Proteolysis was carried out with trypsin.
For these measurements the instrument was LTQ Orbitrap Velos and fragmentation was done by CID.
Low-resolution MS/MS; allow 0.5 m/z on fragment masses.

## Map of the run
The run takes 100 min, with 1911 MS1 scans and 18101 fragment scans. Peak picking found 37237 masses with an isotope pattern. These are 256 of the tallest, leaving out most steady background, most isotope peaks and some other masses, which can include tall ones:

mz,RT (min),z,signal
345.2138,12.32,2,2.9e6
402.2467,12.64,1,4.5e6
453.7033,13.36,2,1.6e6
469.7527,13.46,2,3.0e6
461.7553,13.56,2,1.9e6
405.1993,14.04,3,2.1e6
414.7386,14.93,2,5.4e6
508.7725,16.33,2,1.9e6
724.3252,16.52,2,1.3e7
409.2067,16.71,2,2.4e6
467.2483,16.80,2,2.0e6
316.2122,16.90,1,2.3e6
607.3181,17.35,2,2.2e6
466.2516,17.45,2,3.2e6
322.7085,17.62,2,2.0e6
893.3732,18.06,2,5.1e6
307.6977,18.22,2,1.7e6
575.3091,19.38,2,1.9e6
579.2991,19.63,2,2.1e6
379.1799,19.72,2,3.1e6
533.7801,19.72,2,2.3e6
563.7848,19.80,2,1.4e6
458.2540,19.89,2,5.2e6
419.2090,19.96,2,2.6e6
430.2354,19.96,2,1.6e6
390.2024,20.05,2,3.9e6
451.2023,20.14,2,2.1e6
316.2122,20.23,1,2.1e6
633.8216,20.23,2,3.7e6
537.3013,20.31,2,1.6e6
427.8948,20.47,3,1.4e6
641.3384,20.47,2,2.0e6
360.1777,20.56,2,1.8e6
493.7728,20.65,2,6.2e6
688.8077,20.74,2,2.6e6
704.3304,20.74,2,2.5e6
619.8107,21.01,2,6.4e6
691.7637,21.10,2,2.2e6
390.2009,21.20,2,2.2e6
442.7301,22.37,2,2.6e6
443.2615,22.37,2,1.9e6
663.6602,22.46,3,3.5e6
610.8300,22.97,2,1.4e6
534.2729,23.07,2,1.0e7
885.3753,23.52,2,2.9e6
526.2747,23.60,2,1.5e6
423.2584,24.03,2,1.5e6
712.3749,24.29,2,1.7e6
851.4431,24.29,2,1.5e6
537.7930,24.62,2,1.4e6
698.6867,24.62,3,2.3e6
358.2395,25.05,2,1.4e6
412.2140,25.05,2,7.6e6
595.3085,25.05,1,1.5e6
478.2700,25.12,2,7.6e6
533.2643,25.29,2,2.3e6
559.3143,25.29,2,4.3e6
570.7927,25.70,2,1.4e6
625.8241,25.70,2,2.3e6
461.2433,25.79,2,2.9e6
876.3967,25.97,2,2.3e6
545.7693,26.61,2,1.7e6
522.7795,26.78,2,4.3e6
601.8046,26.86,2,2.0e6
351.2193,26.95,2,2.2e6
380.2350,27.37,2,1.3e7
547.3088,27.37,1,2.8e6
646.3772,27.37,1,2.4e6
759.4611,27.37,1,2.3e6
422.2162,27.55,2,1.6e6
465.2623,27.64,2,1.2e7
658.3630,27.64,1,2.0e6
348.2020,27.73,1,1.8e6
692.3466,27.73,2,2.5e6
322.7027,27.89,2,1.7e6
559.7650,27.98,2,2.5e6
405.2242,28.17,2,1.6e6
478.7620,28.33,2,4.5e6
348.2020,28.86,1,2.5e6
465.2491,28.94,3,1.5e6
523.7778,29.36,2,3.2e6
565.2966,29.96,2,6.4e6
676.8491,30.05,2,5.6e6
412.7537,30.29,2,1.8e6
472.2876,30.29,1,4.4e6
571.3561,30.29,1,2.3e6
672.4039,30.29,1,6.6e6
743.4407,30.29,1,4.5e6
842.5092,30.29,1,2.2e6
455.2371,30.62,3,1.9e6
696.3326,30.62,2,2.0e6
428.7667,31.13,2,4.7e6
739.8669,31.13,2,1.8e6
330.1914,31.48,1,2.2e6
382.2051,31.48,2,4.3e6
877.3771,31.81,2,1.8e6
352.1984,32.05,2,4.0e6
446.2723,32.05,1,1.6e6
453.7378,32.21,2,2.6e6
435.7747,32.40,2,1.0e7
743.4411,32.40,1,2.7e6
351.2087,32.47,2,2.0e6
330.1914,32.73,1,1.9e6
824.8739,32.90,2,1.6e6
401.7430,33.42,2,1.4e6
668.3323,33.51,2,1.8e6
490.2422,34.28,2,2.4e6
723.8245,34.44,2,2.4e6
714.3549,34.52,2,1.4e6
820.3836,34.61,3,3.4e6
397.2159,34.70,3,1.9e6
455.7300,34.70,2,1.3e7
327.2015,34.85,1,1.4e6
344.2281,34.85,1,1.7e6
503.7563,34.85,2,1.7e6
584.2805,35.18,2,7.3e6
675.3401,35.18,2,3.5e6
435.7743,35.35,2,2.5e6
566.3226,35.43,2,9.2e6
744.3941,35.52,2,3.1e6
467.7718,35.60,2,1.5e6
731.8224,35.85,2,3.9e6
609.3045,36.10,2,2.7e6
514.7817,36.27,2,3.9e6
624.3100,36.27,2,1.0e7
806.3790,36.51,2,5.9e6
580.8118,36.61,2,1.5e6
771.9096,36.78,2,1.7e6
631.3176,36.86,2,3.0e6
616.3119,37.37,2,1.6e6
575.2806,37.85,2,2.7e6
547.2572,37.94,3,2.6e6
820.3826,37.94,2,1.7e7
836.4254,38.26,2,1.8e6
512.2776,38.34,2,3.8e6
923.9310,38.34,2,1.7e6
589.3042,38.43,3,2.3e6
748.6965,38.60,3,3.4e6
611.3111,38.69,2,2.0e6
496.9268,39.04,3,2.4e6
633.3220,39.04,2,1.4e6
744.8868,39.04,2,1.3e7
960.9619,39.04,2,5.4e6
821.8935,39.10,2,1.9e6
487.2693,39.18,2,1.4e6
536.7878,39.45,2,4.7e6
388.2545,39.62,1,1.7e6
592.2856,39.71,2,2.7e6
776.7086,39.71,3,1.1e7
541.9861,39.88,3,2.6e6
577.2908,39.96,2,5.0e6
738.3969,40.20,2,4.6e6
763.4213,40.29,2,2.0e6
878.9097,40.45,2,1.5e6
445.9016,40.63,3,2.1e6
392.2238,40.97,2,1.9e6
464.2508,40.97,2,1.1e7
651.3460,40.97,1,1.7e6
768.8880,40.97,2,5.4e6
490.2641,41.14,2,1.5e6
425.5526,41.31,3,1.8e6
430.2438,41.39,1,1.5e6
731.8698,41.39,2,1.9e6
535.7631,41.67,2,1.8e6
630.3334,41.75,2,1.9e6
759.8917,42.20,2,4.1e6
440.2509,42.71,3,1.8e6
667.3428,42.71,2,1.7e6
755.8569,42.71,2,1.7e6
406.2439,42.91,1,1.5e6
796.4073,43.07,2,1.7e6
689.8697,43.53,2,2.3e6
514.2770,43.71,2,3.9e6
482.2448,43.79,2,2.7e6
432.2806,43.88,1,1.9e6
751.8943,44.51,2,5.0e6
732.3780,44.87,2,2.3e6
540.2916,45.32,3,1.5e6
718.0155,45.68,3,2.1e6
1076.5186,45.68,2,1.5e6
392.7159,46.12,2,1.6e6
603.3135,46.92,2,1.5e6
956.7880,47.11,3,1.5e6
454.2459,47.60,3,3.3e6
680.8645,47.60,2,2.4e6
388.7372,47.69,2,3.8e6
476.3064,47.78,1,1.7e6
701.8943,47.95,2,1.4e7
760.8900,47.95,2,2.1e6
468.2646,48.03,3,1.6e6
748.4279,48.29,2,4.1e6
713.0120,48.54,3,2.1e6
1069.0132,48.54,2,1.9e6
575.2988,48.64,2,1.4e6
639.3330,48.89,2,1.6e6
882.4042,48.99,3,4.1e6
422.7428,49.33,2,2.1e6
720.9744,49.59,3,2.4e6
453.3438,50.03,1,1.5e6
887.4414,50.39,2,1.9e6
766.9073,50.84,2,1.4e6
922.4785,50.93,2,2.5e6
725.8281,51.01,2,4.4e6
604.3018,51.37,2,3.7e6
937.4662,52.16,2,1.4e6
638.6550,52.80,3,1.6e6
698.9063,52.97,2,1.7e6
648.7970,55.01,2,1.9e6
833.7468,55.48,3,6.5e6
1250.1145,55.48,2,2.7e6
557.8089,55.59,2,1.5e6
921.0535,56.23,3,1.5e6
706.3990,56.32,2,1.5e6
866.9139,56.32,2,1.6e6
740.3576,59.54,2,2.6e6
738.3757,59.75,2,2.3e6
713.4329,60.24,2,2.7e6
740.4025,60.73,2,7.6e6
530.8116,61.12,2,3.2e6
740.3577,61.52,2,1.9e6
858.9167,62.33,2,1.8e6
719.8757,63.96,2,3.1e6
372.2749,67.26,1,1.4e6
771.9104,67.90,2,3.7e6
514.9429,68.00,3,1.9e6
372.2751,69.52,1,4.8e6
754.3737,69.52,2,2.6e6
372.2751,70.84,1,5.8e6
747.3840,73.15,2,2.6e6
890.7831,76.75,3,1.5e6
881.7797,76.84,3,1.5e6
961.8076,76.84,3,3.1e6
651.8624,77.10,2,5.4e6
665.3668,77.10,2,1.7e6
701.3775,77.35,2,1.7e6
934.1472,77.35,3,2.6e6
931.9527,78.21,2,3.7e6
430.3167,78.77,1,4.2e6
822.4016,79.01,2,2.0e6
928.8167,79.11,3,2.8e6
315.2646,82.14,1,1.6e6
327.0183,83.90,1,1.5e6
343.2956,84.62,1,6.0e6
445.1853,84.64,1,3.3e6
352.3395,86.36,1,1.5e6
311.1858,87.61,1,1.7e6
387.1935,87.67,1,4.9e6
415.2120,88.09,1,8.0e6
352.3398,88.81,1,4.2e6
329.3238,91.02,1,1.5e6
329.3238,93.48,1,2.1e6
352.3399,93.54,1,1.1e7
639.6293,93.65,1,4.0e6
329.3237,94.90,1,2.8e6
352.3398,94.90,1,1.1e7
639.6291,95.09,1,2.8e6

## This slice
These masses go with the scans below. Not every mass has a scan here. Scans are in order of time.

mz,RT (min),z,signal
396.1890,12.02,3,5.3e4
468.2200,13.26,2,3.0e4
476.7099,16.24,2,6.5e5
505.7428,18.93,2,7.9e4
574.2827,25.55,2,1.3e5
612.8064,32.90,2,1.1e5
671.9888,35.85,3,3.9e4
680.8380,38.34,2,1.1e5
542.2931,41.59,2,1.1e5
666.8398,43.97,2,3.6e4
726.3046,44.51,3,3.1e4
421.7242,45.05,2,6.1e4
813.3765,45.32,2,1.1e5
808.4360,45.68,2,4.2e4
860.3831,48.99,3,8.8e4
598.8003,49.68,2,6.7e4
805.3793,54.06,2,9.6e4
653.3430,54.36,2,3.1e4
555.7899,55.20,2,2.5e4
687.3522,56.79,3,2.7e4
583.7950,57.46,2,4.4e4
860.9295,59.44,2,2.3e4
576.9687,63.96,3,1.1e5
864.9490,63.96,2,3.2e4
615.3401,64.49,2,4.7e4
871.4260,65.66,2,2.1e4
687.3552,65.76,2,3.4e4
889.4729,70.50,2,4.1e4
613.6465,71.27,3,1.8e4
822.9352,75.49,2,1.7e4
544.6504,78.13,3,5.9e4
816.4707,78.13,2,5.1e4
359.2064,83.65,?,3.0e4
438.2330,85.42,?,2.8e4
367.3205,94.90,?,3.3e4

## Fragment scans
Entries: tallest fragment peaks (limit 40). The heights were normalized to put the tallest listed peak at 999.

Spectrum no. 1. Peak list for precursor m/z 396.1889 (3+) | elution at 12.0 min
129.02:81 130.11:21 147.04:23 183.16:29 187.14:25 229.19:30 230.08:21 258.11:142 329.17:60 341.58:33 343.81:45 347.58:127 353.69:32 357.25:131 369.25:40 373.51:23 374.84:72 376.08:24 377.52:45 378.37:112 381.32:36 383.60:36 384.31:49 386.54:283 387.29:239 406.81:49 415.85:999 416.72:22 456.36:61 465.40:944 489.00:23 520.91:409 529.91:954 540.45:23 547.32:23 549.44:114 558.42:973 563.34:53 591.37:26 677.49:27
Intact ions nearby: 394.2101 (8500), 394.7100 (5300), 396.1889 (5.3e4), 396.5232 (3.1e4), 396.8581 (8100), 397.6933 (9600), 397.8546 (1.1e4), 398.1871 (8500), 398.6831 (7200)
Peptide: AGEVGSSAM[Oxidation]PHK, almost certain, 99%
Peak annotations: {"129.02": "b2", "147.04": "y1", "258.11": "b3", "343.81": "y6^2+", "357.25": "b4", "378.37": "y7-H2O^2+", "381.32": "y3", "415.85": "y8^2+", "465.40": "y9^2+", "520.91": "b11^2+", "529.91": "y10^2+", "549.44": "y11-H2O^2+", "558.42": "y11^2+"}

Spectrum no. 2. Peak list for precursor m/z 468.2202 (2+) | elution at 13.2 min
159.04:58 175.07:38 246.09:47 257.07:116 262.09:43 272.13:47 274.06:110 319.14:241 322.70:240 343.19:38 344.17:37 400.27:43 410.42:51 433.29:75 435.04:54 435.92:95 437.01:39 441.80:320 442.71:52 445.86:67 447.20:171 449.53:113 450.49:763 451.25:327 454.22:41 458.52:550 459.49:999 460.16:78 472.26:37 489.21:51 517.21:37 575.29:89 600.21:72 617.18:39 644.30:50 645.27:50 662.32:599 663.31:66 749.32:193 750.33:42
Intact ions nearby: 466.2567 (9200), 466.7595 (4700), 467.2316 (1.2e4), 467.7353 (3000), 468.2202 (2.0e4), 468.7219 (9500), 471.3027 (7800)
Peptide: WSSQQGSR, almost certain, 99%
Peak annotations: {"175.07": "y1", "246.09": "a2", "257.07": "b2-NH3", "262.09": "y2", "274.06": "b2", "319.14": "y3", "322.70": "y6-H2O^2+", "343.19": "b3-H2O", "447.20": "y4", "459.49": "p-H2O^2+", "489.21": "b4", "575.29": "y5", "600.21": "b5-NH3", "617.18": "b5", "644.30": "y6-H2O", "645.27": "y6-NH3", "662.32": "y6", "663.31": "y6 iso1", "749.32": "y7", "750.33": "y7 iso1"}

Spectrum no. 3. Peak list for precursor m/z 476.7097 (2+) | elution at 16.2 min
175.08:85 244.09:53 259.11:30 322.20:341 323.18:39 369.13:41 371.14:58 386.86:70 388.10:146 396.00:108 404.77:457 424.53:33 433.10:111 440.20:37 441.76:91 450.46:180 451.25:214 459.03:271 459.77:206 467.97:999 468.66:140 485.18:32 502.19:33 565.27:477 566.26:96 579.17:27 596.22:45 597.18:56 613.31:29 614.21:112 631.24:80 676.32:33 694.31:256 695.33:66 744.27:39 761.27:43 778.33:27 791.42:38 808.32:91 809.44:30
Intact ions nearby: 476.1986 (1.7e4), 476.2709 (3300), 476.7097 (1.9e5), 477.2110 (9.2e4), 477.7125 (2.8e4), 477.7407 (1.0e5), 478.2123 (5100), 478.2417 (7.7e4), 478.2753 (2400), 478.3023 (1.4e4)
Peptide: SGNENEFR, almost certain, 99%
Peak annotations: {"175.08": "y1", "259.11": "b3", "322.20": "y2", "371.14": "b4-NH3", "388.10": "b4", "404.77": "y6^2+", "433.10": "y7^2+ or y3-H2O", "451.25": "y3", "467.97": "p-H2O^2+", "468.66": "p-NH3^2+", "485.18": "b5-NH3", "502.19": "b5", "565.27": "y4", "566.26": "y4 iso1", "613.31": "b6-H2O", "614.21": "b6-NH3", "631.24": "b6", "676.32": "y5-H2O", "694.31": "y5", "695.33": "y5 iso1", "761.27": "b7-NH3", "778.33": "b7", "791.42": "y6-NH3", "808.32": "y6", "809.44": "y6 iso1"}

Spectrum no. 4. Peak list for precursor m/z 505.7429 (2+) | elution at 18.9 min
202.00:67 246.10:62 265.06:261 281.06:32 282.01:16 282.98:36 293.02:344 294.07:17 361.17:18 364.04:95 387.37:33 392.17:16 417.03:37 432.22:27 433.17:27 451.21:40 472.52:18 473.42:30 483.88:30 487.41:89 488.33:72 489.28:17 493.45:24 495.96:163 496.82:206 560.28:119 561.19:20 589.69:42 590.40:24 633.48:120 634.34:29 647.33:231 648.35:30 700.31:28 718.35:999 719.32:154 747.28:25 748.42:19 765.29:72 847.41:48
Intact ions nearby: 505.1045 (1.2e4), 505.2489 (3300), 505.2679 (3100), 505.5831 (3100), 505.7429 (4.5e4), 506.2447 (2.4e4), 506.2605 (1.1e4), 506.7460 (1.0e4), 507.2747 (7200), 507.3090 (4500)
Peptide: YEASGAADVK, almost certain, 99%
Peak annotations: {"246.10": "y2", "265.06": "a2", "293.02": "b2", "361.17": "y3", "364.04": "b3", "432.22": "y4", "433.17": "b4-H2O", "451.21": "b4", "496.82": "p-H2O^2+", "560.28": "y6", "647.33": "y7", "648.35": "y7 iso1", "700.31": "y8-H2O", "718.35": "y8", "719.32": "y8 iso1", "747.28": "b8-H2O", "765.29": "b8", "847.41": "y9"}

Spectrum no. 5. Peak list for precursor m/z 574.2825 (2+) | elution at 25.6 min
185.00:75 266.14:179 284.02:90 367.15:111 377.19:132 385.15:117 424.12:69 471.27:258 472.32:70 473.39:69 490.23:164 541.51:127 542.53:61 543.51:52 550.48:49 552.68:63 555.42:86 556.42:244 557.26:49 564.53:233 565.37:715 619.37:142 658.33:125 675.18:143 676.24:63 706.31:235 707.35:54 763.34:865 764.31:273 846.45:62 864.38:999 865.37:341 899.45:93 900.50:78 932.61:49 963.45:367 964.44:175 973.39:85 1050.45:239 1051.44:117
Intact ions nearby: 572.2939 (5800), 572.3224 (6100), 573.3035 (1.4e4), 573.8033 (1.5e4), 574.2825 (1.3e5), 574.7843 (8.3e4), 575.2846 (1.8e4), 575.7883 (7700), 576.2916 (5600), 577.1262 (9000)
Peptide: PSVTGSEISDR, almost certain, 99%
Peak annotations: {"185.00": "b2", "266.14": "b3-H2O", "284.02": "b3", "367.15": "b4-H2O", "377.19": "y3", "385.15": "b4", "424.12": "b5-H2O", "490.23": "y4", "565.37": "p-H2O^2+", "619.37": "y5", "658.33": "b7", "706.31": "y6", "707.35": "y6 iso1", "763.34": "y7", "764.31": "y7 iso1", "846.45": "y8-H2O", "864.38": "y8", "865.37": "y8 iso1", "963.45": "y9", "964.44": "y9 iso1", "973.39": "b10", "1050.45": "y10", "1051.44": "y10 iso1"}

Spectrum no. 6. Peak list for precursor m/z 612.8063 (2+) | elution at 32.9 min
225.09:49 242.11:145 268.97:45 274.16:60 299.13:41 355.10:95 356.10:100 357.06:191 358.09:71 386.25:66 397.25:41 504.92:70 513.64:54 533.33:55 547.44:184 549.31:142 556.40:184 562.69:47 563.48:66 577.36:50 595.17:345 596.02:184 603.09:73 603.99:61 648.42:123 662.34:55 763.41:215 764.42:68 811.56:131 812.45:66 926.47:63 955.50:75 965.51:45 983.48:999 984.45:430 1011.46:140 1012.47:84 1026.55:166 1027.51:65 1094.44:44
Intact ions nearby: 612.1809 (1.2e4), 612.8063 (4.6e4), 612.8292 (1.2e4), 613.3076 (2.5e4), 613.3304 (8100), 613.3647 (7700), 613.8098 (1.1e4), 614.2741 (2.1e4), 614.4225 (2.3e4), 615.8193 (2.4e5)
Peptide: IQGYTETIDGK, almost certain, 99%
Peak annotations: {"225.09": "b2-NH3", "242.11": "b2", "299.13": "b3", "533.33": "y5", "547.44": "y10-H2O^2+", "556.40": "y10^2+", "563.48": "b5", "662.34": "y6", "763.41": "y7", "764.42": "y7 iso1", "926.47": "y8", "965.51": "y9-H2O", "983.48": "y9", "984.45": "y9 iso1", "1094.44": "y10-NH3"}

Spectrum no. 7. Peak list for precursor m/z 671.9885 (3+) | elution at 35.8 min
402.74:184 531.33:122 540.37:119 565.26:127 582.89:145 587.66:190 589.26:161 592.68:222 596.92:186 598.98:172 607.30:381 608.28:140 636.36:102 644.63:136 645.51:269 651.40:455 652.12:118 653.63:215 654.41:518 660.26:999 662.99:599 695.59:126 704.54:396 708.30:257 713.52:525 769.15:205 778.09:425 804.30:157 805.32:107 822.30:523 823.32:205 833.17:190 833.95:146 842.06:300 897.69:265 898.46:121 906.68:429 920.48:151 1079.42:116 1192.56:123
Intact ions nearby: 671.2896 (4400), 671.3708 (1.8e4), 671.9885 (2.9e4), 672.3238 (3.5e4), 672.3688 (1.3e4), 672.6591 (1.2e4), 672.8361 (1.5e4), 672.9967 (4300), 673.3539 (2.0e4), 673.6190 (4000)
Peptide: TTEQEGGKFTINTGDM[Oxidation]IR, almost certain, 99%
Peak annotations: {"531.33": "b10-H2O^2+", "540.37": "b10^2+", "589.26": "b5", "592.68": "y10^2+", "596.92": "b11^2+", "607.30": "y5", "608.28": "y5 iso1", "653.63": "b12^2+", "695.59": "b13-H2O^2+", "704.54": "b13^2+", "708.30": "y6", "713.52": "y13^2+", "778.09": "y14^2+", "804.30": "y7-H2O", "822.30": "y7", "823.32": "y7 iso1", "842.06": "y15^2+", "906.68": "y16^2+", "920.48": "b17^2+", "1079.42": "b10", "1192.56": "b11"}

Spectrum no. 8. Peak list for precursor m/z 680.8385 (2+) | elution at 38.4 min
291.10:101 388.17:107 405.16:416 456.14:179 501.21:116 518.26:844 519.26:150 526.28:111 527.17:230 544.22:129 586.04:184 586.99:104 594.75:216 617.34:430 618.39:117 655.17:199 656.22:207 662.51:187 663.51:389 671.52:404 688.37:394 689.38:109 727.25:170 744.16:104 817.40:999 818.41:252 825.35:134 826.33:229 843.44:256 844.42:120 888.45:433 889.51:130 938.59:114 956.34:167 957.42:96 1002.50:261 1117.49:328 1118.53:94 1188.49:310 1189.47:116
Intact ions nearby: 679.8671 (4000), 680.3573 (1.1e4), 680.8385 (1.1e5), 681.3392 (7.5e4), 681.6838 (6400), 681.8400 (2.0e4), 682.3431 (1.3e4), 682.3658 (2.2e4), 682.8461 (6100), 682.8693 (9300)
Peptide: TAADNAEAVINSGK, almost certain, 99%
Peak annotations: {"291.10": "y3", "388.17": "y4-NH3", "405.16": "y4", "456.14": "b5-NH3", "501.21": "y5-NH3", "518.26": "y5", "519.26": "y5 iso1", "526.28": "b6-H2O", "527.17": "b6-NH3", "544.22": "b6", "594.75": "y12^2+", "617.34": "y6", "618.39": "y6 iso1", "655.17": "b7-H2O", "656.22": "b7-NH3", "671.52": "p-H2O^2+", "688.37": "y7", "689.38": "y7 iso1", "727.25": "b8-NH3", "744.16": "b8", "817.40": "y8", "818.41": "y8 iso1", "825.35": "b9-H2O", "826.33": "b9-NH3", "843.44": "b9", "844.42": "b9 iso1", "888.45": "y9", "889.51": "y9 iso1", "956.34": "b10", "957.42": "b10 iso1", "1002.50": "y10", "1117.49": "y11", "1118.53": "y11 iso1", "1188.49": "y12", "1189.47": "y12 iso1"}

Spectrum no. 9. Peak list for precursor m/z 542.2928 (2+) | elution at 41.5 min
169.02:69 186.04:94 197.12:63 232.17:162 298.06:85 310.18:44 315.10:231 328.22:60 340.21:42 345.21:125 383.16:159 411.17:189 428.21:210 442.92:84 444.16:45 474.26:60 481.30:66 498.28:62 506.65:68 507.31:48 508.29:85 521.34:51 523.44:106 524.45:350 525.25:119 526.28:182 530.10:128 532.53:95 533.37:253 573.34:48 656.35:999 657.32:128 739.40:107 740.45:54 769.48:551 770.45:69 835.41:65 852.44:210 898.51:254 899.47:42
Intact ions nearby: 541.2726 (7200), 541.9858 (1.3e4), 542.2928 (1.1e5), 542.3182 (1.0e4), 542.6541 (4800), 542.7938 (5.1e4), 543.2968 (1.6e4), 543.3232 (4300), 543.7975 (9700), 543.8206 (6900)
Peptide: ANELDPVIGR, almost certain, 99%
Peak annotations: {"169.02": "b2-NH3", "186.04": "b2", "232.17": "y2", "298.06": "b3-NH3", "315.10": "b3", "328.22": "y3-NH3", "345.21": "y3", "411.17": "b4-NH3", "428.21": "b4", "526.28": "b5-NH3", "533.37": "p-H2O^2+", "656.35": "y6", "657.32": "y6 iso1", "739.40": "b7", "740.45": "b7 iso1", "769.48": "y7", "770.45": "y7 iso1", "835.41": "b8-NH3", "852.44": "b8", "898.51": "y8", "899.47": "y8 iso1"}

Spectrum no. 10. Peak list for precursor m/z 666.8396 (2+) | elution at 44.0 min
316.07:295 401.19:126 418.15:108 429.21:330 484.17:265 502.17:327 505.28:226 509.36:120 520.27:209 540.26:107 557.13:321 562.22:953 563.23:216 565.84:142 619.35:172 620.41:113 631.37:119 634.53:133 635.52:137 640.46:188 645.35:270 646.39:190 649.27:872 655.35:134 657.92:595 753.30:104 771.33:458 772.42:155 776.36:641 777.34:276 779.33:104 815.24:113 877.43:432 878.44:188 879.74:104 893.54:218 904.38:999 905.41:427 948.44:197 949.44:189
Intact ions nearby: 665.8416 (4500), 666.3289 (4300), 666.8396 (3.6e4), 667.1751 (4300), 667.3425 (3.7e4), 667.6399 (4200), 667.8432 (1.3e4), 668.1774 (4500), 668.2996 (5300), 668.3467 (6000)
Peptide: SDLIQITGSNER, almost certain, 99%
Peak annotations: {"316.07": "b3", "401.19": "a4", "418.15": "y3", "429.21": "b4", "505.28": "y4", "509.36": "y9^2+", "540.26": "b5-NH3", "557.13": "b5", "562.22": "y5", "563.23": "y5 iso1", "565.84": "y10^2+", "657.92": "p-H2O^2+", "753.30": "b7-H2O", "771.33": "b7", "772.42": "b7 iso1", "776.36": "y7", "777.34": "y7 iso1", "904.38": "y8", "905.41": "y8 iso1"}

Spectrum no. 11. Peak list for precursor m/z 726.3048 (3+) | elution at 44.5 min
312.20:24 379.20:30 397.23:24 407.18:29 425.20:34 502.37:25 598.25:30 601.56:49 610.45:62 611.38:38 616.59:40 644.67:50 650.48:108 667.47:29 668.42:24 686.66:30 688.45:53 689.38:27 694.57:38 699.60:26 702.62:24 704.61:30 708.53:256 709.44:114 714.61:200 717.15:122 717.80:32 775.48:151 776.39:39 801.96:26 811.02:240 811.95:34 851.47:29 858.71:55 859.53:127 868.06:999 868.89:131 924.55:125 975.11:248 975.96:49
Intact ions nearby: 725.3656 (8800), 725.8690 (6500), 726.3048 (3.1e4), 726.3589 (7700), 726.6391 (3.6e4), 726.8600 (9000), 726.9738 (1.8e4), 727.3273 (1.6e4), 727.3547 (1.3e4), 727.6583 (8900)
Peptide: no confident match

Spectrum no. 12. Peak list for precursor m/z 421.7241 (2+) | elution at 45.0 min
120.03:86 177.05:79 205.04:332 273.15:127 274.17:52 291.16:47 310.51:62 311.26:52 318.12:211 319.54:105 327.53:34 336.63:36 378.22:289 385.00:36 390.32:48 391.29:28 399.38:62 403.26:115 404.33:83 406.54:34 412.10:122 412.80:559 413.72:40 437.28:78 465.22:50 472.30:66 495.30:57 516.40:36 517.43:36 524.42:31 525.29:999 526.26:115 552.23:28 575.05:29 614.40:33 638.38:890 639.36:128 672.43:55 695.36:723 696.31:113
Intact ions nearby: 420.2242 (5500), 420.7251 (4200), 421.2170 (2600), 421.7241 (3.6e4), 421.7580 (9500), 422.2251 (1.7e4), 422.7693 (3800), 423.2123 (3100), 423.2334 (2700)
Peptide: FGLFSGSK, almost certain, 99%
Peak annotations: {"177.05": "a2", "205.04": "b2", "273.15": "y3-H2O", "291.16": "y3", "318.12": "b3", "319.54": "y6^2+", "378.22": "y4", "412.80": "p-H2O^2+", "437.28": "a4", "465.22": "b4", "525.29": "y5", "526.26": "y5 iso1", "552.23": "b5", "638.38": "y6", "639.36": "y6 iso1", "695.36": "y7"}

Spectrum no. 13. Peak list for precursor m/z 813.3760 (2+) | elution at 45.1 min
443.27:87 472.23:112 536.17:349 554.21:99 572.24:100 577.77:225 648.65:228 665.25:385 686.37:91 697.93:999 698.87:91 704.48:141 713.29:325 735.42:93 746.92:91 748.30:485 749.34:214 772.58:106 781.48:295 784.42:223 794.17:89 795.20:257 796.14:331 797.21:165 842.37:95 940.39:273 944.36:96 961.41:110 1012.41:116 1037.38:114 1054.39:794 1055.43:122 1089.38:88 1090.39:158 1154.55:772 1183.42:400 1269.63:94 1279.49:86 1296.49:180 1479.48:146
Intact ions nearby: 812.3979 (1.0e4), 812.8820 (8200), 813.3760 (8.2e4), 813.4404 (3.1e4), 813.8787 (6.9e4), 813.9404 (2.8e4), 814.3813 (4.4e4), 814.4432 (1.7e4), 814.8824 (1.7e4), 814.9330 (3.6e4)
Peptide: SIELENQFENM[Oxidation]GAK, almost certain, 99%
Peak annotations: {"443.27": "b4", "536.17": "y5", "554.21": "b5-H2O", "572.24": "b5", "648.65": "y11^2+", "665.25": "y6", "686.37": "b6", "713.29": "y12^2+", "795.20": "y7-NH3", "940.39": "y8", "944.36": "b8-NH3", "961.41": "b8", "1037.38": "y9-NH3", "1054.39": "y9", "1055.43": "y9 iso1", "1090.39": "b9", "1183.42": "y10", "1279.49": "y11-NH3", "1296.49": "y11", "1479.48": "b13"}

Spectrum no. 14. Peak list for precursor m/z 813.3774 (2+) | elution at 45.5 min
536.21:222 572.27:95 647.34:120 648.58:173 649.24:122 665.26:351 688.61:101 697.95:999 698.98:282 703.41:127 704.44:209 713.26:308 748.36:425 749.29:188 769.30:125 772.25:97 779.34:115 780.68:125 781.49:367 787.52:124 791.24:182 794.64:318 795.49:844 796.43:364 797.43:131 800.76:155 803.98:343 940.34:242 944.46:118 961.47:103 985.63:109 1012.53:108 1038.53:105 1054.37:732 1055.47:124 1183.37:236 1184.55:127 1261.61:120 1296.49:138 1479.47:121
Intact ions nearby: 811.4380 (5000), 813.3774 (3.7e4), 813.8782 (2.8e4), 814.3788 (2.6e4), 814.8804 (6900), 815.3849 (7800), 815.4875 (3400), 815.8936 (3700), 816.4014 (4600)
Same precursor as scan 13 and at about the same time. Shared peaks include scan 13's b13, y5, y6, y8, y9, y10, y11 and y12^2+.
Peptide: SIELENQFENM[Oxidation]GAK, almost certain, 99%
Peak annotations: {"536.21": "y5", "572.27": "b5", "649.24": "y11^2+", "665.26": "y6", "713.26": "y12^2+", "803.98": "p-H2O^2+", "940.34": "y8", "944.46": "b8-NH3", "961.47": "b8", "1054.37": "y9", "1055.47": "y9 iso1", "1183.37": "y10", "1184.55": "y10 iso1", "1296.49": "y11", "1479.47": "b13"}

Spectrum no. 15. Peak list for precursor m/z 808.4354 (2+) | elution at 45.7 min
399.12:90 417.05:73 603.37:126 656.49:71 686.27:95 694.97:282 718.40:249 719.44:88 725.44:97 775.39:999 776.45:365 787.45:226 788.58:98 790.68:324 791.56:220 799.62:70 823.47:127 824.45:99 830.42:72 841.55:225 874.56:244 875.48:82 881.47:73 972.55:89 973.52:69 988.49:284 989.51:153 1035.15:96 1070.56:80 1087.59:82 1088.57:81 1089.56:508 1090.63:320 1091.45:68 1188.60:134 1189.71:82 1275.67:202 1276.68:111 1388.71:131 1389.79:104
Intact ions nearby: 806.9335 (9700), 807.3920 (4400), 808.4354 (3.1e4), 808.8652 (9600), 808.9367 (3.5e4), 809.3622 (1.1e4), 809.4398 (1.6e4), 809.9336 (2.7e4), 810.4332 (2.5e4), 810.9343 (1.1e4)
Peptide: VQLSVTNVGN[Deamidated]GTANIK, highly likely, 95%
Peak annotations: {"603.37": "y6", "694.97": "y14^2+", "718.40": "y7", "719.44": "y7 iso1", "725.44": "b7-NH3", "775.39": "y8", "776.45": "y8 iso1", "799.62": "p-H2O^2+", "823.47": "b8-H2O", "841.55": "b8", "874.56": "y9", "875.48": "y9 iso1", "881.47": "b9-NH3", "988.49": "y10", "989.51": "y10 iso1", "1070.56": "b11", "1089.56": "y11", "1090.63": "y11 iso1", "1188.60": "y12", "1189.71": "y12 iso1", "1275.67": "y13", "1276.68": "y13 iso1", "1388.71": "y14", "1389.79": "y14 iso1"}

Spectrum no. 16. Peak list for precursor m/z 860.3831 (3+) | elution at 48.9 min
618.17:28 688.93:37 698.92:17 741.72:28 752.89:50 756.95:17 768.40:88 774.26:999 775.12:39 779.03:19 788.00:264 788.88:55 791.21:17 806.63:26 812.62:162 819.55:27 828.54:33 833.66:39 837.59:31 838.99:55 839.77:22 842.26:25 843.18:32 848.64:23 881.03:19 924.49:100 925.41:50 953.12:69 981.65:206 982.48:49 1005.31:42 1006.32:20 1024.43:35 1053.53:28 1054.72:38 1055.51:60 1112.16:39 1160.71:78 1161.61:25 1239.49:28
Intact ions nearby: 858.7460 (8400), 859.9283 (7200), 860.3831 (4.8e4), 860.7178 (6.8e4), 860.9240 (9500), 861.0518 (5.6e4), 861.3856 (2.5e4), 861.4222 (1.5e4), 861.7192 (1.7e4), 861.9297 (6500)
Peptide: SGDPNM[Oxidation]GGSSVPTHWEPYTLESSK, almost certain, 99%
Peak annotations: {"618.17": "b6", "768.40": "y21-H2O^3+ or y21-NH3^3+", "774.26": "y21^3+", "788.00": "y13^2+", "812.62": "y22^3+", "837.59": "y14^2+", "924.49": "y8", "925.41": "y8 iso1", "953.12": "y17^2+", "981.65": "y18^2+", "1005.31": "b11", "1006.32": "b11 iso1", "1053.53": "y9", "1112.16": "y20^2+", "1160.71": "y21^2+", "1239.49": "y10"}

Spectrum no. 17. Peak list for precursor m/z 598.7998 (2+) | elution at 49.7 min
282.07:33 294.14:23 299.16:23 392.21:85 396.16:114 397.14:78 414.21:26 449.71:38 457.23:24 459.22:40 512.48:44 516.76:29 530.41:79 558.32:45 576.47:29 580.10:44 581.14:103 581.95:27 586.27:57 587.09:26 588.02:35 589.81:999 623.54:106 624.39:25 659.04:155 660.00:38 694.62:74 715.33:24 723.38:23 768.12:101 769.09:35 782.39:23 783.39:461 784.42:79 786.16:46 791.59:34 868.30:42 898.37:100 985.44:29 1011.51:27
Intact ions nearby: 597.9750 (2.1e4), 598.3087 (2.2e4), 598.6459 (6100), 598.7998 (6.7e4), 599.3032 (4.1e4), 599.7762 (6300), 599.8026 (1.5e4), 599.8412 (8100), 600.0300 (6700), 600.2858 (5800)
Peptide: QGIDPQTYFK, almost certain, 99%
Peak annotations: {"282.07": "b3-NH3", "294.14": "y2", "299.16": "b3", "392.21": "y6^2+", "396.16": "b4-H2O", "414.21": "b4", "449.71": "y7^2+", "457.23": "y3", "558.32": "y4", "589.81": "p-H2O^2+", "723.38": "b7-NH3", "783.39": "y6", "784.42": "y6 iso1", "898.37": "y7", "1011.51": "y8"}

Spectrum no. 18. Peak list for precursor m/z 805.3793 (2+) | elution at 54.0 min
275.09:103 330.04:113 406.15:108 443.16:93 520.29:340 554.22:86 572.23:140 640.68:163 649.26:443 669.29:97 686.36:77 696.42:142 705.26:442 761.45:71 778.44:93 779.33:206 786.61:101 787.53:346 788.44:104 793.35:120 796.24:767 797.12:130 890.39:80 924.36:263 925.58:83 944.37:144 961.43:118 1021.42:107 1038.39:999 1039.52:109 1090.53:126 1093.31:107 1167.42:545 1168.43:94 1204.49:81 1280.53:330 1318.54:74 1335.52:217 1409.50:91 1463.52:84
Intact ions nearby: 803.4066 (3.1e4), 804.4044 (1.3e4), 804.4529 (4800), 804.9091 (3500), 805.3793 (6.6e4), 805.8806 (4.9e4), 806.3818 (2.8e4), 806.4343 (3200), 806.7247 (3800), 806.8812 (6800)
Compared with scan 13, the neutral mass is about 15.99 Da lighter. Recurring here: that scan's b4, b5, b6, b8 and b9. Shifted by that mass: scan 13's b13 to 1463.52, y5 to 520.29, y6 to 649.26, y8 to 924.36, y9 to 1038.39.
Peptide: SIELENQFENMGAK, almost certain, 99%
Peak annotations: {"275.09": "y3", "330.04": "b3", "406.15": "y4", "443.16": "b4", "520.29": "y5", "554.22": "b5-H2O", "572.23": "b5", "640.68": "y11^2+", "649.26": "y6", "669.29": "b6-NH3", "686.36": "b6", "696.42": "y12-H2O^2+", "705.26": "y12^2+", "779.33": "y7-NH3", "924.36": "y8", "944.37": "b8-NH3", "961.43": "b8", "1021.42": "y9-NH3", "1038.39": "y9", "1039.52": "y9 iso1", "1090.53": "b9", "1167.42": "y10", "1168.43": "y10 iso1", "1204.49": "b10", "1280.53": "y11", "1318.54": "b11-NH3", "1335.52": "b11", "1409.50": "y12", "1463.52": "b13"}

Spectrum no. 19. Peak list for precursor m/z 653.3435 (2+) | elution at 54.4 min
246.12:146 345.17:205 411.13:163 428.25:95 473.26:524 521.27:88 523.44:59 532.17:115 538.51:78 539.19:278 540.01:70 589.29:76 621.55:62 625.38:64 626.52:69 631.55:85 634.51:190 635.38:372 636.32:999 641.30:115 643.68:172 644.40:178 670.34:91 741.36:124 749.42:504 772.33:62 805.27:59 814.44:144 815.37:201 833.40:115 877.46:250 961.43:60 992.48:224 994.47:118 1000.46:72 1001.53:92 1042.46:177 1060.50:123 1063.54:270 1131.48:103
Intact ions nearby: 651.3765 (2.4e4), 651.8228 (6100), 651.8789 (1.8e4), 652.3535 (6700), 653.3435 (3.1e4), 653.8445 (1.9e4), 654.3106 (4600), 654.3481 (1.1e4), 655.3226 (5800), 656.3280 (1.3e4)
Peptide: ELADQLYQVAR, almost certain, 99%
Peak annotations: {"246.12": "y2", "345.17": "y3", "411.13": "b4-H2O", "473.26": "y4", "523.44": "y9-H2O^2+", "532.17": "y9^2+", "539.19": "b5-H2O", "540.01": "b5-H2O iso1", "589.29": "y10^2+", "636.32": "y5", "644.40": "p-H2O^2+", "670.34": "b6", "749.42": "y6", "815.37": "b7-H2O", "833.40": "b7", "877.46": "y7", "961.43": "b8", "992.48": "y8", "1042.46": "b9-H2O", "1060.50": "b9", "1063.54": "y9", "1131.48": "b10"}

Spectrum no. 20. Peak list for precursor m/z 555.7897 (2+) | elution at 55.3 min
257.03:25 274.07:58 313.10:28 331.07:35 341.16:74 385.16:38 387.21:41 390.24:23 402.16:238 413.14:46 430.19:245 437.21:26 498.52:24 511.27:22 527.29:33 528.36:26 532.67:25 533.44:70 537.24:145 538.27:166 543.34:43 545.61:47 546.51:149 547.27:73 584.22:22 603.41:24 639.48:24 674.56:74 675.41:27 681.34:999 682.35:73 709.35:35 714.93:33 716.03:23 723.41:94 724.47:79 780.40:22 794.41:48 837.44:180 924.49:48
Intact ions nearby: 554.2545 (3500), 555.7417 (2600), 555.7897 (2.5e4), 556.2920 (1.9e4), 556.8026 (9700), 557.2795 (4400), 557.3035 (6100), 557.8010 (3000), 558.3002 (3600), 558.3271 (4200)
Peptide: WSGVPFYVR, almost certain, 99%
Peak annotations: {"313.10": "b3-H2O", "331.07": "b3", "341.16": "y5^2+", "402.16": "a4", "430.19": "b4", "437.21": "y3", "527.29": "b5", "546.51": "p-H2O^2+", "584.22": "y4", "681.34": "y5", "682.35": "y5 iso1", "780.40": "y6", "837.44": "y7", "924.49": "y8"}

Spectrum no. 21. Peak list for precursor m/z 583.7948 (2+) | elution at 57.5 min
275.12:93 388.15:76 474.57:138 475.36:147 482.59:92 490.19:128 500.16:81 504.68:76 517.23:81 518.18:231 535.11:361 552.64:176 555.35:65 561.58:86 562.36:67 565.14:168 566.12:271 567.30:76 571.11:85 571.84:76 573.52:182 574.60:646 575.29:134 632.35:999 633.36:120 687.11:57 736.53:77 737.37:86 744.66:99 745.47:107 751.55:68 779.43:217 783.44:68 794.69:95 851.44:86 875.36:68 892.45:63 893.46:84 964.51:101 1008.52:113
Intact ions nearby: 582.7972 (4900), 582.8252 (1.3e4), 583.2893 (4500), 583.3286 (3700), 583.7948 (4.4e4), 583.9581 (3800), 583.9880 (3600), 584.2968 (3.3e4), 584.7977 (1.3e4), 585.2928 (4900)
Peptide: GTDNFPFLGAK, almost certain, 99%
Peak annotations: {"275.12": "y3", "504.68": "y9^2+", "517.23": "b5-H2O", "518.18": "b5-NH3 or y5-NH3", "535.11": "y5 or b5", "555.35": "y10^2+", "574.60": "p-H2O^2+", "632.35": "y6", "633.36": "y6 iso1", "779.43": "y7 or b7", "892.45": "b8", "893.46": "y8", "1008.52": "y9"}

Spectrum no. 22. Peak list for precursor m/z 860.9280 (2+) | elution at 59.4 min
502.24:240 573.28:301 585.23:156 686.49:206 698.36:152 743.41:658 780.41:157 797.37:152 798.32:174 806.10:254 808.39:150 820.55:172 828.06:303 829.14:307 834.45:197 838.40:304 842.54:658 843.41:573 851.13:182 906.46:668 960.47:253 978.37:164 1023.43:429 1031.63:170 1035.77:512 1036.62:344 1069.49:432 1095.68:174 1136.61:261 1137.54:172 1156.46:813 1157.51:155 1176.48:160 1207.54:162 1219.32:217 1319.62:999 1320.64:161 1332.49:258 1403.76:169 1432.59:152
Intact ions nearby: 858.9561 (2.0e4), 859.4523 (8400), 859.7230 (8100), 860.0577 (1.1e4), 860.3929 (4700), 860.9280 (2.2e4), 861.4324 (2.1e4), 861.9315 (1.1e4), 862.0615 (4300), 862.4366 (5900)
Peptide: NSSIYSYYGLALAGNK, almost certain, 99%
Peak annotations: {"502.24": "y5", "573.28": "y6", "686.49": "y7", "743.41": "y8", "797.37": "b7-H2O", "798.32": "b7-NH3", "906.46": "y9", "978.37": "b8", "1069.49": "y10", "1156.46": "y11", "1157.51": "y11 iso1", "1319.62": "y12", "1320.64": "y12 iso1", "1332.49": "b12", "1403.76": "b13", "1432.59": "y13 or a14"}

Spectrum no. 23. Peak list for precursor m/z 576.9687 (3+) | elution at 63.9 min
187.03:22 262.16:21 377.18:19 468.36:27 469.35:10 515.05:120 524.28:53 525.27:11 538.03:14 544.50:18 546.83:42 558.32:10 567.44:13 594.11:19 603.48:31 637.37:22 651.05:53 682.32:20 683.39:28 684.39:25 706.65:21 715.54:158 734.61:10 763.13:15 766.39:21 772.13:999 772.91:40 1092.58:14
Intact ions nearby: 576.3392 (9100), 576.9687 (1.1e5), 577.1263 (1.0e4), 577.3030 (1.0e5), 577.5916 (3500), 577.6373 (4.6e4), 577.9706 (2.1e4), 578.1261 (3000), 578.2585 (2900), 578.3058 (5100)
Peptide: SVIENVHALEIFDSR, almost certain, 99%
Peak annotations: {"187.03": "b2", "262.16": "y2", "377.18": "y3", "515.05": "y13^3+", "524.28": "y4", "546.83": "b10^2+", "603.48": "b11^2+", "637.37": "y5", "651.05": "y11^2+", "715.54": "y12^2+", "766.39": "y6", "772.13": "y13^2+", "1092.58": "b10"}

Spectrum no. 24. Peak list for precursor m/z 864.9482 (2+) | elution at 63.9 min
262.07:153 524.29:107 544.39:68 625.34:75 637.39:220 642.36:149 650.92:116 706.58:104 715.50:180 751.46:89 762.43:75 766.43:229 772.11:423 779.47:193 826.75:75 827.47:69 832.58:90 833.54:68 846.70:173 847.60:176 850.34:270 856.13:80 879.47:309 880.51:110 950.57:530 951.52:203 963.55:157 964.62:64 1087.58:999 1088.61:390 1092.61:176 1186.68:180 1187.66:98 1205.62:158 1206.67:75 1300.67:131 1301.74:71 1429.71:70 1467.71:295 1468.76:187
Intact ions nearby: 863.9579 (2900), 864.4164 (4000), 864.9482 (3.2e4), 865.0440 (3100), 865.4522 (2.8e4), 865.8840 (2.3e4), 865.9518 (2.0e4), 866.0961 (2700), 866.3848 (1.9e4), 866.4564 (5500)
The same neutral mass as scan 23, in a different charge state and at about the same time. The peaks in common include that scan's b10, y2, y4, y5, y6, y11^2+, y12^2+ and y13^2+.
Peptide: SVIENVHALEIFDSR, almost certain, 99%
Peak annotations: {"262.07": "y2", "524.29": "y4", "544.39": "y9^2+", "625.34": "b6-NH3", "637.39": "y5", "642.36": "b6", "650.92": "y11^2+", "706.58": "y12-H2O^2+", "715.50": "y12^2+", "751.46": "a7", "762.43": "b7-NH3", "766.43": "y6", "772.11": "y13^2+", "779.47": "b7", "832.58": "b8-H2O", "850.34": "b8", "856.13": "p-H2O^2+", "879.47": "y7", "880.51": "y7 iso1", "950.57": "y8", "951.52": "y8 iso1", "963.55": "b9", "964.62": "b9 iso1", "1087.58": "y9", "1088.61": "y9 iso1", "1092.61": "b10", "1186.68": "y10", "1205.62": "b11", "1206.67": "b11 iso1", "1300.67": "y11", "1301.74": "y11 iso1", "1429.71": "y12", "1467.71": "b13", "1468.76": "b13 iso1"}

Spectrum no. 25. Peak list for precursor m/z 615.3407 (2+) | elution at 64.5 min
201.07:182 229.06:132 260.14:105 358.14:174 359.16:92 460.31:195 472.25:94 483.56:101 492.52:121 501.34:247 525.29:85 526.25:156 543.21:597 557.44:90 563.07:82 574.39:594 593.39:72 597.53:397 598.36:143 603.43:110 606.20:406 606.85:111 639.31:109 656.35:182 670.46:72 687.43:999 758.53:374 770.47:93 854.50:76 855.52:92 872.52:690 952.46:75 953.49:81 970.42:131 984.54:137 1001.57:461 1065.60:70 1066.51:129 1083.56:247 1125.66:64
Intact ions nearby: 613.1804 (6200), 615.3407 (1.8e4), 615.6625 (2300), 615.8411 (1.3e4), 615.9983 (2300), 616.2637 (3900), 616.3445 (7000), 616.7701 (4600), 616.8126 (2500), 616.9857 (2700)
Peptide: DLENALNTVIK, almost certain, 99%
Peak annotations: {"201.07": "a2", "229.06": "b2", "260.14": "y2", "358.14": "b3", "460.31": "y4", "472.25": "b4", "492.52": "y9-H2O^2+", "501.34": "y9^2+", "525.29": "b5-H2O", "526.25": "b5-NH3", "543.21": "b5", "574.39": "y5", "606.20": "p-H2O^2+", "639.31": "b6-NH3", "656.35": "b6", "670.46": "y6-NH3", "687.43": "y6", "758.53": "y7", "770.47": "b7", "854.50": "y8-H2O", "855.52": "y8-NH3", "872.52": "y8", "952.46": "b9-H2O", "953.49": "b9-NH3", "970.42": "b9", "984.54": "y9-NH3", "1001.57": "y9", "1065.60": "b10-H2O", "1066.51": "b10-NH3", "1083.56": "b10"}

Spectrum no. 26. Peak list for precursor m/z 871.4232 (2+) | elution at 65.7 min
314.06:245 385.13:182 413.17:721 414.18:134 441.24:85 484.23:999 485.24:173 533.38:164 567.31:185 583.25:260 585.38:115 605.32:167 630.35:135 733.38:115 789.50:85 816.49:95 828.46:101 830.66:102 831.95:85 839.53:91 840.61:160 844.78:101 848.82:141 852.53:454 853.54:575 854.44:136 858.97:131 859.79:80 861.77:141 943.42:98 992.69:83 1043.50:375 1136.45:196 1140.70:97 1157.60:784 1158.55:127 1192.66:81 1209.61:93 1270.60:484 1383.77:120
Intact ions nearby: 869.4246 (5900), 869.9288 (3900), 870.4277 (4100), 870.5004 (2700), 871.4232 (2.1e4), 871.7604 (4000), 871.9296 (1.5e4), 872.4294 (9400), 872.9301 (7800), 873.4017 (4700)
Peptide: GTEALLNYM[Oxidation]EASWLK, highly likely, 90%
Peak annotations: {"533.38": "y4", "567.31": "b6-H2O", "585.38": "b6", "733.38": "y6", "1043.50": "y8", "1157.60": "y9", "1158.55": "y9 iso1", "1192.66": "b11-NH3", "1209.61": "b11", "1270.60": "y10", "1383.77": "y11"}

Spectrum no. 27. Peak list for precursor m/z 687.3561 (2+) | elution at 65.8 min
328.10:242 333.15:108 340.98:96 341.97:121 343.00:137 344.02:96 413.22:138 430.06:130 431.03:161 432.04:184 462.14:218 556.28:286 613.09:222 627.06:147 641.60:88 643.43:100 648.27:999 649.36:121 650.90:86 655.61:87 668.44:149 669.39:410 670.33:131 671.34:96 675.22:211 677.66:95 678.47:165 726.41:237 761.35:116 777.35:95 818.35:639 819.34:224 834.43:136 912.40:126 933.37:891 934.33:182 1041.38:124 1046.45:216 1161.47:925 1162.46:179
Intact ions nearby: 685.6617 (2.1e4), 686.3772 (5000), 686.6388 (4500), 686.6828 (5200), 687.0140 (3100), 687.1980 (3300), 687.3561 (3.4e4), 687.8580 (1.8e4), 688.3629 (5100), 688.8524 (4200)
Peptide: IVDIDGIWEGTR, almost certain, 99%
Peak annotations: {"328.10": "b3", "333.15": "y3", "413.22": "a4", "462.14": "y4", "556.28": "b5", "648.27": "y5", "649.36": "y5 iso1", "678.47": "p-H2O^2+", "726.41": "b7", "761.35": "y6", "818.35": "y7", "819.34": "y7 iso1", "912.40": "b8", "933.37": "y8", "934.33": "y8 iso1", "1041.38": "b9", "1046.45": "y9", "1161.47": "y10", "1162.46": "y10 iso1"}

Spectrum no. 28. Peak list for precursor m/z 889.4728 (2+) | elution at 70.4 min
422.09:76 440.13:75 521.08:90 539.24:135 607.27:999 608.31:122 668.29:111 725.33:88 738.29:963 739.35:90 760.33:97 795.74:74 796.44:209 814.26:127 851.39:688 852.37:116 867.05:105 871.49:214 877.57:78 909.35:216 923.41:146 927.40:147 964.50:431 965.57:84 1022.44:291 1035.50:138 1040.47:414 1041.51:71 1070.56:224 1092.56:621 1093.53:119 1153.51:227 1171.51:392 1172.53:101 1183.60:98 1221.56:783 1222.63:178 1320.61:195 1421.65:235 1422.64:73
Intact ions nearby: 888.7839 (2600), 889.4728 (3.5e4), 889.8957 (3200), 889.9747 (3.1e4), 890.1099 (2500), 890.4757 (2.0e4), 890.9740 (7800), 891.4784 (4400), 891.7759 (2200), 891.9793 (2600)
Peptide: EGGITVEGAILMPSYIK, almost certain, 99%
Peak annotations: {"440.13": "b5-H2O", "539.24": "b6-H2O", "607.27": "y5", "608.31": "y5 iso1", "668.29": "b7-H2O", "725.33": "b8-H2O", "738.29": "y6", "739.35": "y6 iso1", "796.44": "y15^2+ or b9-H2O", "814.26": "b9", "851.39": "y7", "852.37": "y7 iso1", "909.35": "b10-H2O", "927.40": "b10", "964.50": "y8", "965.57": "y8 iso1", "1022.44": "b11-H2O", "1035.50": "y9", "1040.47": "b11", "1041.51": "b11 iso1", "1092.56": "y10", "1093.53": "y10 iso1", "1153.51": "b12-H2O", "1171.51": "b12", "1172.53": "b12 iso1", "1221.56": "y11", "1222.63": "y11 iso1", "1320.61": "y12", "1421.65": "y13", "1422.64": "y13 iso1"}

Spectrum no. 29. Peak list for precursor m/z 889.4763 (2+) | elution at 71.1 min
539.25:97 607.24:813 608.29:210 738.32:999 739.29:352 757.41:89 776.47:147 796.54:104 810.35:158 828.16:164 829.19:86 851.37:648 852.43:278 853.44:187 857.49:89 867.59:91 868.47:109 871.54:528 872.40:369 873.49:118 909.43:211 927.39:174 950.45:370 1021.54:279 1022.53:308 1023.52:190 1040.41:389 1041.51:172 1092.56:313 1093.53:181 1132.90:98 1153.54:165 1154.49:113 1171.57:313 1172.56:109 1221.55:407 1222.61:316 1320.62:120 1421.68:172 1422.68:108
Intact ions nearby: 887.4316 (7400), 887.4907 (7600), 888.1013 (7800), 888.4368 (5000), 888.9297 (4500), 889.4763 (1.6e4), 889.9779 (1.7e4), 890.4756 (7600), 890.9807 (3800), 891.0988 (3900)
The same precursor as scan 28. The peaks in common include scan 28's b12, y5, y6, y7, y10, y11, y12 and y13.
Peptide: EGGITVEGAILMPSYIK, highly likely, 85%; alternatively EGGITVEAGILMPSYIK, less likely, 15%
These differ by one swap of neighbours.
Peak annotations for the leading candidate: {"539.25": "b6-H2O", "607.24": "y5", "608.29": "y5 iso1", "738.32": "y6", "739.29": "y6 iso1", "796.54": "y15^2+", "851.37": "y7", "852.43": "y7 iso1", "909.43": "b10-H2O", "927.39": "b10", "1022.53": "b11-H2O", "1023.52": "b11-H2O iso1", "1040.41": "b11", "1041.51": "b11 iso1", "1092.56": "y10", "1093.53": "y10 iso1", "1153.54": "b12-H2O", "1154.49": "b12-H2O iso1", "1171.57": "b12", "1172.56": "b12 iso1", "1221.55": "y11", "1222.61": "y11 iso1", "1320.62": "y12", "1421.68": "y13", "1422.68": "y13 iso1"}

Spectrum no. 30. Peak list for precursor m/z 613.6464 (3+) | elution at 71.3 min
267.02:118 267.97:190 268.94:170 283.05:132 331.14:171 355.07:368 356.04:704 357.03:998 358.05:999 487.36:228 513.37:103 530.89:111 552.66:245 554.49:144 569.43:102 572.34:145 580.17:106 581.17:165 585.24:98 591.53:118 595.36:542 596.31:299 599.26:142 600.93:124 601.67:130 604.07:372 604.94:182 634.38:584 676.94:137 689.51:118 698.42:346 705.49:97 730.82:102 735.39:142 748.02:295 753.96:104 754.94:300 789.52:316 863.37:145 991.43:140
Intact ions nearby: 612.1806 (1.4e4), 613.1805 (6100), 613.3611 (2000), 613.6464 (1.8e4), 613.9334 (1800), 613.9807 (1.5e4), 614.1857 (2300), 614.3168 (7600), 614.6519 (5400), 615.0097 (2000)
Peptide: ASSVVQYLQDNFGVSPK, almost certain, 99%
Peak annotations: {"331.14": "y3", "487.36": "y5", "552.66": "y10^2+", "572.34": "b6", "634.38": "y6", "676.94": "b12^2+", "689.51": "y12-H2O^2+", "698.42": "y12^2+", "705.49": "b13^2+", "735.39": "b7", "748.02": "y13^2+", "754.94": "b14^2+", "789.52": "b15-H2O^2+", "863.37": "y8", "991.43": "y9"}

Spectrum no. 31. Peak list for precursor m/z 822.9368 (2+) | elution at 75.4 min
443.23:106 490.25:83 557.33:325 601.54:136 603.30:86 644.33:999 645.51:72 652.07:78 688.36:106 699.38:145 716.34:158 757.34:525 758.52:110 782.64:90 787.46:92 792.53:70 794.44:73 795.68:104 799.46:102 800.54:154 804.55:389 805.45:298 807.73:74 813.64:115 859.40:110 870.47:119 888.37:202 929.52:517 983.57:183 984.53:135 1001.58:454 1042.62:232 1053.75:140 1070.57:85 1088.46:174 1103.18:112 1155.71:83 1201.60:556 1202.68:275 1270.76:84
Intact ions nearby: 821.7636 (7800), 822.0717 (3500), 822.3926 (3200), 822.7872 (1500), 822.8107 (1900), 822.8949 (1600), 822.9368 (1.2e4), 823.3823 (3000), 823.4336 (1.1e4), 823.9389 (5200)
Peptide: M[Oxidation]NLDLLTAISPIDGR, almost certain, 99%
Peak annotations: {"443.23": "y4-NH3", "490.25": "b4", "557.33": "y5", "603.30": "b5", "644.33": "y6", "645.51": "y6 iso1", "688.36": "a6", "699.38": "b6-NH3", "716.34": "b6", "757.34": "y7", "758.52": "y7 iso1", "799.46": "b7-H2O", "870.47": "b8-H2O", "888.37": "b8", "929.52": "y9", "983.57": "b9-H2O", "1001.58": "b9", "1042.62": "y10", "1070.57": "b10-H2O", "1088.46": "b10", "1155.71": "y11", "1270.76": "y12"}

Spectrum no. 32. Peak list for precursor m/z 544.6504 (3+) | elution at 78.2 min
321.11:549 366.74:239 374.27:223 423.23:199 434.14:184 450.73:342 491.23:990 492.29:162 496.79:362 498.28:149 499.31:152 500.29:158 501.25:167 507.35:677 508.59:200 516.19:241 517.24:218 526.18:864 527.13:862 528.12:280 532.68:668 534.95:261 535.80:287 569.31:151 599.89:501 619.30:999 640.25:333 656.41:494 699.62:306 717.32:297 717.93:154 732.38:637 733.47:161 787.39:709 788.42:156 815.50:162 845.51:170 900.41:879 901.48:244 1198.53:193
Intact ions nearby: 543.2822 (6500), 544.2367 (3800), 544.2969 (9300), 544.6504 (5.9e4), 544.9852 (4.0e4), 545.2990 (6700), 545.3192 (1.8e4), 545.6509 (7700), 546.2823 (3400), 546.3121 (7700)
Peptide: VVGAEIAFLIQGLSSK, almost certain, 99%
Peak annotations: {"321.11": "y3", "366.74": "y7^2+", "423.23": "y8^2+", "434.14": "y4", "450.73": "b9^2+", "491.23": "y5", "492.29": "y5 iso1", "496.79": "y9^2+", "498.28": "b10-H2O^2+", "507.35": "b10^2+", "532.68": "y10^2+", "569.31": "b6", "599.89": "b12^2+", "619.30": "y6", "640.25": "b7", "656.41": "b13^2+", "699.62": "b14^2+", "717.32": "y14^2+", "732.38": "y7", "733.47": "y7 iso1", "787.39": "b8", "788.42": "b8 iso1", "845.51": "y8", "900.41": "b9", "901.48": "b9 iso1", "1198.53": "b12"}

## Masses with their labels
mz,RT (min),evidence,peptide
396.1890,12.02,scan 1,AGEVGSSAM[Oxidation]PHK
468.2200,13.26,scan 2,WSSQQGSR
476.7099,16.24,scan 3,SGNENEFR
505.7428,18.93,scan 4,YEASGAADVK
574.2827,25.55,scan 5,PSVTGSEISDR
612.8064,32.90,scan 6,IQGYTETIDGK
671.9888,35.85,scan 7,TTEQEGGKFTINTGDM[Oxidation]IR
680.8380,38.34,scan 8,TAADNAEAVINSGK
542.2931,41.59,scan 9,ANELDPVIGR
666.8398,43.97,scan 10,SDLIQITGSNER
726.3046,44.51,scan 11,not assigned
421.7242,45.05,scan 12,FGLFSGSK
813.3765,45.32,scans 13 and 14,SIELENQFENM[Oxidation]GAK
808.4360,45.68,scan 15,VQLSVTNVGN[Deamidated]GTANIK
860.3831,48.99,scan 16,SGDPNM[Oxidation]GGSSVPTHWEPYTLESSK
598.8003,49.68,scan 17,QGIDPQTYFK
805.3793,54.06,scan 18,SIELENQFENMGAK
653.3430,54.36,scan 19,ELADQLYQVAR
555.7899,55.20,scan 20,WSGVPFYVR
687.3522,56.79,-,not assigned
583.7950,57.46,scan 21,GTDNFPFLGAK
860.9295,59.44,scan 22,NSSIYSYYGLALAGNK
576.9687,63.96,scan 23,SVIENVHALEIFDSR
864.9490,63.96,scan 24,SVIENVHALEIFDSR
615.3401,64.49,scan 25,DLENALNTVIK
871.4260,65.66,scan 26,GTEALLNYM[Oxidation]EASWLK
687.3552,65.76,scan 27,IVDIDGIWEGTR
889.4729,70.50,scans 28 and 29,EGGITVEGAILMPSYIK
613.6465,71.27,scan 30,ASSVVQYLQDNFGVSPK
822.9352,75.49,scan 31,M[Oxidation]NLDLLTAISPIDGR
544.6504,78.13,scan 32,VVGAEIAFLIQGLSSK
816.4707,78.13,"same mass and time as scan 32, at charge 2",VVGAEIAFLIQGLSSK
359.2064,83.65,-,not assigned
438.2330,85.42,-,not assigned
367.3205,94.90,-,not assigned